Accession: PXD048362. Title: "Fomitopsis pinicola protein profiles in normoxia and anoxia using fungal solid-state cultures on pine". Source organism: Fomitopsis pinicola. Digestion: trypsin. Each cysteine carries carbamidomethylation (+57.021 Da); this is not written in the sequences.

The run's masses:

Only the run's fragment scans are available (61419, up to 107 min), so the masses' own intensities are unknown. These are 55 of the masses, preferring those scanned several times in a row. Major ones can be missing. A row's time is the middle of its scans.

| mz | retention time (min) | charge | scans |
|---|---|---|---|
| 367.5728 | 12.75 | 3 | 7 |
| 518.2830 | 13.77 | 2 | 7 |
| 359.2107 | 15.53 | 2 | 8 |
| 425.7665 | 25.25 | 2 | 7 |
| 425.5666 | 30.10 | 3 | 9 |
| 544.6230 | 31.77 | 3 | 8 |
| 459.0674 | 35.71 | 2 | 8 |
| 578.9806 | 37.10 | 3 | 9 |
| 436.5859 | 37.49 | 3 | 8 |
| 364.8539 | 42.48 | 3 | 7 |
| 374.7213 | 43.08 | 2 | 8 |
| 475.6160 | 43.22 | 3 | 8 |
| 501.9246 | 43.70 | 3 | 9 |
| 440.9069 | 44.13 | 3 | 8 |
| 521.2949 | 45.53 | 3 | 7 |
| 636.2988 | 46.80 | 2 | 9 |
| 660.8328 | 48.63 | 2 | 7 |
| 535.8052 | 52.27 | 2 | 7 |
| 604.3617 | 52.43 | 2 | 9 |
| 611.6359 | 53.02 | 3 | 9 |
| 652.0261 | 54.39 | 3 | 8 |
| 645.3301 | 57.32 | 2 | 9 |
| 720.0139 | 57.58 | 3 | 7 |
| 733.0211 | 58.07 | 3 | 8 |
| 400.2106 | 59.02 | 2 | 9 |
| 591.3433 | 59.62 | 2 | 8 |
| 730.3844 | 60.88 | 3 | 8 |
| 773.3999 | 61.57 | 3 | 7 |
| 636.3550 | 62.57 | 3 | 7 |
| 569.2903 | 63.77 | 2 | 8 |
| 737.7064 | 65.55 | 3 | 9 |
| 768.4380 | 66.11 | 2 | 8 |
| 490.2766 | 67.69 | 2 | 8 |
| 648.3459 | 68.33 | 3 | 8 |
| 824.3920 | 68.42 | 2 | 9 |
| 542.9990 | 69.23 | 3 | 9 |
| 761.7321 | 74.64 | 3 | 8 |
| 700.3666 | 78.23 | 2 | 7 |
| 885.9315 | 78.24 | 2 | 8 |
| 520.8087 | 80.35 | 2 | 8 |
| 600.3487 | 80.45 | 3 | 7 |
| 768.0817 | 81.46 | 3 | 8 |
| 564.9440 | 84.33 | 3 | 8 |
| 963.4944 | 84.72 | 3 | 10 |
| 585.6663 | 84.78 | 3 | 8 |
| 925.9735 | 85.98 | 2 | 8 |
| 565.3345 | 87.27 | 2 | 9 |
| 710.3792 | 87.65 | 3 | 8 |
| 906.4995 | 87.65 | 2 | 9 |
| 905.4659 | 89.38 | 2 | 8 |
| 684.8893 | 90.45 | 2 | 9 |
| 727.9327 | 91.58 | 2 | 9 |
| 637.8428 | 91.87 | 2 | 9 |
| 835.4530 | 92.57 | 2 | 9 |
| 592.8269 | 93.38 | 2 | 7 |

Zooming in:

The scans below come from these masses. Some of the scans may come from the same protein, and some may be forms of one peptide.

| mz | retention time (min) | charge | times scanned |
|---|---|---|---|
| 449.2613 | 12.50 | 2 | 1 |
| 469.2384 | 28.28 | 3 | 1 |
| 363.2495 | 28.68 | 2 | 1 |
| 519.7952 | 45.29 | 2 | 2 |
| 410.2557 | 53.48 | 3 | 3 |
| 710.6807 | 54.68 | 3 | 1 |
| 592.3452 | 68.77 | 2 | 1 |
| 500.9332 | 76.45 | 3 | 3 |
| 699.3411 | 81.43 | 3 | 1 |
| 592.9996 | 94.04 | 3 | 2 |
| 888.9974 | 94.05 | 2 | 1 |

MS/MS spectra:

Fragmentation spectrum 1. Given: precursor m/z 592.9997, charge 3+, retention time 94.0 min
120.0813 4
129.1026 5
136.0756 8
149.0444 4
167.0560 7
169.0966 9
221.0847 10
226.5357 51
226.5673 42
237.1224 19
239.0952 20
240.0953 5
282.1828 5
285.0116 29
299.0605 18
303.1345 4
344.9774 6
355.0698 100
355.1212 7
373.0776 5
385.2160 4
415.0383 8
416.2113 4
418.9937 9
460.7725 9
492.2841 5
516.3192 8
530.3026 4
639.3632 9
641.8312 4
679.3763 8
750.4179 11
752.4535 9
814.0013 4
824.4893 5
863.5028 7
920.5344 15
Top hit: TSNLLGQSIIAYLQQK, probability 90%
Source protein: Coatomer subunit alpha (FOMPIDRAFT_102011, S8DVA8, Fomitopsis schrenkii)
Labelled peaks: 129.1026 y1-H2O; 136.0756 immonium Y; 303.1345 b3; 416.2113 b4; 516.3192 y4; 679.3763 y5; 750.4179 y6; 863.5028 y7

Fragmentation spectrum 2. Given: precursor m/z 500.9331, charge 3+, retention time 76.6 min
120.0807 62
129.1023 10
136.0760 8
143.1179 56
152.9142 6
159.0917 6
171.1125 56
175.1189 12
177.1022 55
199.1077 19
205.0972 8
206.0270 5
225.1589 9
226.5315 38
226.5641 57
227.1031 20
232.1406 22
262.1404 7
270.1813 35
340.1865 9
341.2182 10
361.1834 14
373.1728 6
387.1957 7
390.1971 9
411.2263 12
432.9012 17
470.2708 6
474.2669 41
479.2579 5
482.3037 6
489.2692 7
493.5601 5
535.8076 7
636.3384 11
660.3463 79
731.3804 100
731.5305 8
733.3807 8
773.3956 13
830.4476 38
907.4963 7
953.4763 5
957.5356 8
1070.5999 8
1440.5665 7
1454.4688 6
Top hit: GFPEIALHFVQDK, probability 99%
Source protein: Coatomer subunit alpha (FOMPIDRAFT_102011, S8DVA8, Fomitopsis schrenkii)
Labelled peaks: 120.0807 immonium F; 129.1023 y1-H2O; 177.1022 a2; 205.0972 b2; 262.1404 y2; 340.1865 internal PEI; 373.1728 y3-NH3; 387.1957 y6^2; 390.1971 y3; 411.2263 internal PEIA; 432.9012 y11^3; 479.2579 y8^2; 489.2692 y4; 535.8076 y9^2; 636.3384 y5; 773.3956 y6; 1070.5999 y9
Probable co-eluting peptide: GLVAWLEGR, 2+, precursor 500.78. Ions: 171.1125 b2; 175.1189 y1; 232.1406 y2; 270.1813 b3; 341.2182 b4; 361.1834 y3; 474.2669 y4; 660.3463 y5; 731.3804 y6; 830.4476 y7

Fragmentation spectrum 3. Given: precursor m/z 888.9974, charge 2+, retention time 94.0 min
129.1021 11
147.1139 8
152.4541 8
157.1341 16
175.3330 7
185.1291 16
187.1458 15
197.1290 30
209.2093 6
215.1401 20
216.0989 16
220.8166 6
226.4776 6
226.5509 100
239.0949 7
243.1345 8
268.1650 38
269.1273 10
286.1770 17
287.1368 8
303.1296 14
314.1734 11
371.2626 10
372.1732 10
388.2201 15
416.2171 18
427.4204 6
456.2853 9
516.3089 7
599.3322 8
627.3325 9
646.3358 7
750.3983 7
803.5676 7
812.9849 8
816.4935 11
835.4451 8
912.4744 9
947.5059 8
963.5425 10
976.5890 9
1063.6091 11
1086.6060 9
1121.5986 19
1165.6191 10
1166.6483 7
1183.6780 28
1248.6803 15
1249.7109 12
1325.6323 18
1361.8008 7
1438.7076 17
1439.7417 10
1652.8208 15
Same neutral mass as scan 1, in a different charge state and at about the same time. Shared peaks include that scan's b3, b4 and y4.
Top hit: TSNLLGQSIIAYLQQK, probability 90%
Source protein: Coatomer subunit alpha (FOMPIDRAFT_102011, S8DVA8, Fomitopsis schrenkii)
Labelled peaks: 129.1021 y1-H2O; 147.1139 y1; 303.1296 b3; 388.2201 a4; 416.2171 b4; 516.3089 y4; 976.5890 y8; 1063.6091 y9; 1248.6803 y11; 1361.8008 y12

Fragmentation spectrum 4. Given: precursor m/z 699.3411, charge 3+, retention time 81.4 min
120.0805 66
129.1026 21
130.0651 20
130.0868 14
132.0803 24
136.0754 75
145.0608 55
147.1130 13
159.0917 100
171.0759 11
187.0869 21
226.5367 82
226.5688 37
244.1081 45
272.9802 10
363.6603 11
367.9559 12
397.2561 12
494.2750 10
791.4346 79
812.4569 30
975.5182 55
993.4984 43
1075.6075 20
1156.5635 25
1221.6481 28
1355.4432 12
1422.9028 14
Top hit: SGAWDDSGVFVYSTLNHIK, probability 90%
Source protein: Coatomer subunit alpha (FOMPIDRAFT_102011, S8DVA8, Fomitopsis schrenkii)
Labelled peaks: 120.0805 immonium F; 129.1026 y1-H2O; 130.0868 y1-NH3; 136.0754 immonium Y; 145.0608 b2; 147.1130 y1; 159.0917 immonium W; 397.2561 y3; 494.2750 y4-NH3; 812.4569 y7; 975.5182 y8; 1221.6481 y10

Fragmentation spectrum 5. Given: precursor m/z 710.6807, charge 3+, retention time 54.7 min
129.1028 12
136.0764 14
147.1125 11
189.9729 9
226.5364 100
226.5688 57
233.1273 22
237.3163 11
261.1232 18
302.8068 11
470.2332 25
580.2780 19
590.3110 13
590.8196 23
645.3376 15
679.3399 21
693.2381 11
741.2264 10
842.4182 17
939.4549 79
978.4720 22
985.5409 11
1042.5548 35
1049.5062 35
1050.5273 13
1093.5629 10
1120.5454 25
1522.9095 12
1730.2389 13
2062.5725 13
Top hit: ALANGHLEDGAAAPYVNGFDK, probability 90%
Source protein: Coatomer subunit alpha (FOMPIDRAFT_102011, S8DVA8, Fomitopsis schrenkii)
Labelled peaks: 129.1028 y1-H2O; 136.0764 immonium Y; 147.1125 y1; 470.2332 y8^2; 580.2780 y5; 679.3399 y6; 842.4182 y7; 939.4549 y8; 978.4720 b10; 1049.5062 b11; 1120.5454 b12

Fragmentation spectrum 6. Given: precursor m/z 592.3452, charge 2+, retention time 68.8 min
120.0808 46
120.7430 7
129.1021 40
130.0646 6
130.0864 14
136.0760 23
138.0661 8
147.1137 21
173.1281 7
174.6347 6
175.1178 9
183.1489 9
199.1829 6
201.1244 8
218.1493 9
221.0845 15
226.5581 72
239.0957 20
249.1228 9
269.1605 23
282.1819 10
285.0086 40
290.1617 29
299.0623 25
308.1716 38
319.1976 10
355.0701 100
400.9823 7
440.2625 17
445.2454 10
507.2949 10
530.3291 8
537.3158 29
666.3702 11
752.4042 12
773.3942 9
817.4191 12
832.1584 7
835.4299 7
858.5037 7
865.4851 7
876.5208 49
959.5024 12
Top hit: GLHPLAYLTAK, probability 99%
Source protein: Coatomer subunit alpha (FOMPIDRAFT_102011, S8DVA8, Fomitopsis schrenkii)
Labelled peaks: 129.1021 y1-H2O; 130.0864 y1-NH3; 136.0760 immonium Y; 147.1137 y1; 201.1244 y2-NH3; 218.1493 y2; 282.1819 internal PLA; 290.1617 b3-H2O; 308.1716 b3; 319.1976 y3; 445.2454 internal PLAY; 507.2949 y9^2; 666.3702 y6; 752.4042 b7; 858.5037 y8-H2O; 865.4851 b8; 876.5208 y8

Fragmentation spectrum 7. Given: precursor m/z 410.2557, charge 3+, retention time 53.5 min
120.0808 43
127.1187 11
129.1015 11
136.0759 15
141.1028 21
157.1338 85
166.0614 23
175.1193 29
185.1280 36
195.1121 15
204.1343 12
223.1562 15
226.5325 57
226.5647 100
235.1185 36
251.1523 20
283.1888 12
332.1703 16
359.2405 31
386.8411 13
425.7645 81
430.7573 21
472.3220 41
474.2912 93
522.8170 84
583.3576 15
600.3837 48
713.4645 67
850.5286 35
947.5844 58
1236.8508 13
Top hit: LAPPHLQIALR, probability 99%
Source protein: Coatomer subunit alpha (FOMPIDRAFT_102011, S8DVA8, Fomitopsis schrenkii)
Labelled peaks: 157.1338 a2; 175.1193 y1; 185.1280 b2; 195.1121 internal PP; 235.1185 internal PH; 332.1703 internal PPH; 359.2405 y3; 425.7645 y7^2; 472.3220 y4; 474.2912 y8^2; 522.8170 y9^2; 583.3576 y5-NH3; 600.3837 y5; 713.4645 y6; 850.5286 y7; 947.5844 y8

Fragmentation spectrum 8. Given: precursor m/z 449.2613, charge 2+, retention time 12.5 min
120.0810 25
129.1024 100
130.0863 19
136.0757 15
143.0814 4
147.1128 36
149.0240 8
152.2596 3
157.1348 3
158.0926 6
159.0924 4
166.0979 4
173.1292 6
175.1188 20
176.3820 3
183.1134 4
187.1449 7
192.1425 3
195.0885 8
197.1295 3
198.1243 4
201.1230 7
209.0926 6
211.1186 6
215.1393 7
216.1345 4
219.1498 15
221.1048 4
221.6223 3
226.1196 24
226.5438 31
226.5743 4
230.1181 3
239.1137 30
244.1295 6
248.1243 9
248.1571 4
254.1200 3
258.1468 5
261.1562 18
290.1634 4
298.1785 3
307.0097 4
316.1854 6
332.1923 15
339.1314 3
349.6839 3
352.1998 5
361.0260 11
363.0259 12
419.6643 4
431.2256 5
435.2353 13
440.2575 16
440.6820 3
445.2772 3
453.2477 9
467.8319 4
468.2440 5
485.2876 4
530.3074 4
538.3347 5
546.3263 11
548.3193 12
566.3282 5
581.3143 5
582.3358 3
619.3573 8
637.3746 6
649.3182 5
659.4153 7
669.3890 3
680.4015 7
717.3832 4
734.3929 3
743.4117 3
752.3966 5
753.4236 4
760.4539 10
Top hit: HTITIANK, probability 99%
Source protein: Coatomer subunit alpha (FOMPIDRAFT_102011, S8DVA8, Fomitopsis schrenkii)
Labelled peaks: 129.1024 y1-H2O; 130.0863 y1-NH3; 147.1128 y1; 211.1186 a2; 221.1048 b2-H2O; 239.1137 b2; 244.1295 y2-NH3; 261.1562 y2; 298.1785 internal TIT-H2O; 316.1854 internal TIT; 332.1923 y3; 352.1998 b3; 435.2353 b4-H2O; 440.2575 precursor-H2O^2; 445.2772 y4; 453.2477 b4; 538.3347 a5; 546.3263 y5; 548.3193 b5-H2O; 566.3282 b5; 619.3573 b6-H2O; 637.3746 b6; 659.4153 y6; 734.3929 b7-NH3; 760.4539 y7

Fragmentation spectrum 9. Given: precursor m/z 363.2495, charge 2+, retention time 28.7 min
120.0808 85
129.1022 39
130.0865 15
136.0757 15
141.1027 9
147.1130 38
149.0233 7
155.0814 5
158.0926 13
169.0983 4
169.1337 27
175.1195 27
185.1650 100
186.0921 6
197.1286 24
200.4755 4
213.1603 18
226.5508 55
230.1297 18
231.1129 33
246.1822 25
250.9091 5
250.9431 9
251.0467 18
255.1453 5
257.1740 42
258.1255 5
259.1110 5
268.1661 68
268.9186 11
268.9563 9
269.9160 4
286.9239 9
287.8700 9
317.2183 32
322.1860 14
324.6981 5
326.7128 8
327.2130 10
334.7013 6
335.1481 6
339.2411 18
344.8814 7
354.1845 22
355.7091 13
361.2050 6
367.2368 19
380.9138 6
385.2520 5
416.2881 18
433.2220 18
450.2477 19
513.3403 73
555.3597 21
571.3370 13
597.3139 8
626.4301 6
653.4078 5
Top hit: VLPVAVK, probability 95%
Source protein: Coatomer subunit alpha (FOMPIDRAFT_102011, S8DVA8, Fomitopsis schrenkii)
Labelled peaks: 129.1022 y1-H2O; 130.0865 y1-NH3; 147.1130 y1; 185.1650 a2; 213.1603 b2; 246.1822 y2; 257.1740 y5^2; 268.1661 internal PVA; 317.2183 y3; 367.2368 internal PVAV; 416.2881 y4; 513.3403 y5; 626.4301 y6

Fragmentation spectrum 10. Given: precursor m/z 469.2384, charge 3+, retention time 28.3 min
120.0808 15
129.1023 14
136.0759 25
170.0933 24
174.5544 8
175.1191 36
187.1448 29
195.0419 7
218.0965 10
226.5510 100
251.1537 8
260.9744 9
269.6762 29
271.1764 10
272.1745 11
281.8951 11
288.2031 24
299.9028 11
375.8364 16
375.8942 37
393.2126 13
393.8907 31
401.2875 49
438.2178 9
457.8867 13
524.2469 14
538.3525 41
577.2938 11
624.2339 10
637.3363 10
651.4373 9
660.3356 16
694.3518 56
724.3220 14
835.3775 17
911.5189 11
Top hit: NNHEEMLHIIR, probability 99%
Source protein: Coatomer subunit alpha (FOMPIDRAFT_102011, S8DVA8, Fomitopsis schrenkii)
Labelled peaks: 175.1191 y1; 269.6762 y4^2; 271.1764 y2-NH3; 288.2031 y2; 393.2126 y9^3; 401.2875 y3; 538.3525 y4; 624.2339 b5; 637.3363 y10-H2O^2; 651.4373 y5; 911.5189 y7

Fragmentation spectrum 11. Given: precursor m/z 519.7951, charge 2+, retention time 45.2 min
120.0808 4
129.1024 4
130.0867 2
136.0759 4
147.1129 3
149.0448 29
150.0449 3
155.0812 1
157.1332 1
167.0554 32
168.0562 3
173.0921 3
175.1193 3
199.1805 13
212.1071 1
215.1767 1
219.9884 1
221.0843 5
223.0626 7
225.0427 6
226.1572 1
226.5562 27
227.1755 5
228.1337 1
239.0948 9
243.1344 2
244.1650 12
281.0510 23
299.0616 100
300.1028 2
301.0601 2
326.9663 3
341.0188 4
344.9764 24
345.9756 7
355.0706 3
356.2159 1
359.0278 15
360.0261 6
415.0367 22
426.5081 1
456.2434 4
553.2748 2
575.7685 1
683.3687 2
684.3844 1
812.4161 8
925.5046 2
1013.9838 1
Top hit: LLELNPDPK, probability 90%
Source protein: Coatomer subunit alpha (FOMPIDRAFT_102011, S8DVA8, Fomitopsis schrenkii)
Labelled peaks: 129.1024 y1-H2O; 130.0867 y1-NH3; 147.1129 y1; 199.1805 a2; 227.1755 b2; 244.1650 y2; 356.2159 b3; 456.2434 y4; 683.3687 y6; 812.4161 y7; 925.5046 y8

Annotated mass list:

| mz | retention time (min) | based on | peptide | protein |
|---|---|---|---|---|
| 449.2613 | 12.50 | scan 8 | HTITIANK | Coatomer subunit alpha (S8DVA8) |
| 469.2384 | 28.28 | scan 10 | NNHEEMLHIIR | Coatomer subunit alpha (S8DVA8) |
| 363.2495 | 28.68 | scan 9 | VLPVAVK | Coatomer subunit alpha (S8DVA8) |
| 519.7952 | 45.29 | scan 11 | LLELNPDPK | Coatomer subunit alpha (S8DVA8) |
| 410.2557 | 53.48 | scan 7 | LAPPHLQIALR | Coatomer subunit alpha (S8DVA8) |
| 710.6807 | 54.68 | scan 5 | ALANGHLEDGAAAPYVNGFDK | Coatomer subunit alpha (S8DVA8) |
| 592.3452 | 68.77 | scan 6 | GLHPLAYLTAK | Coatomer subunit alpha (S8DVA8) |
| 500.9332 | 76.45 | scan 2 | GFPEIALHFVQDK | Coatomer subunit alpha (S8DVA8) |
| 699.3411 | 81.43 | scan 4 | SGAWDDSGVFVYSTLNHIK | Coatomer subunit alpha (S8DVA8) |
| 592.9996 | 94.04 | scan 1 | TSNLLGQSIIAYLQQK | Coatomer subunit alpha (S8DVA8) |
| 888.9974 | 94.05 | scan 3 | TSNLLGQSIIAYLQQK | Coatomer subunit alpha (S8DVA8) |

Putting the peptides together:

- Scans 1, 2, 3, 4, 5, 6, 7, 8, 9, 10 and 11: 10 peptides of Coatomer subunit alpha (FOMPIDRAFT_102011, S8DVA8, Fomitopsis schrenkii). These scans cover residues 508-515, 531-549, 605-644, 752-762, 822-842, 986-992, 1087-1097 and 1119-1127 of its 1212 residues.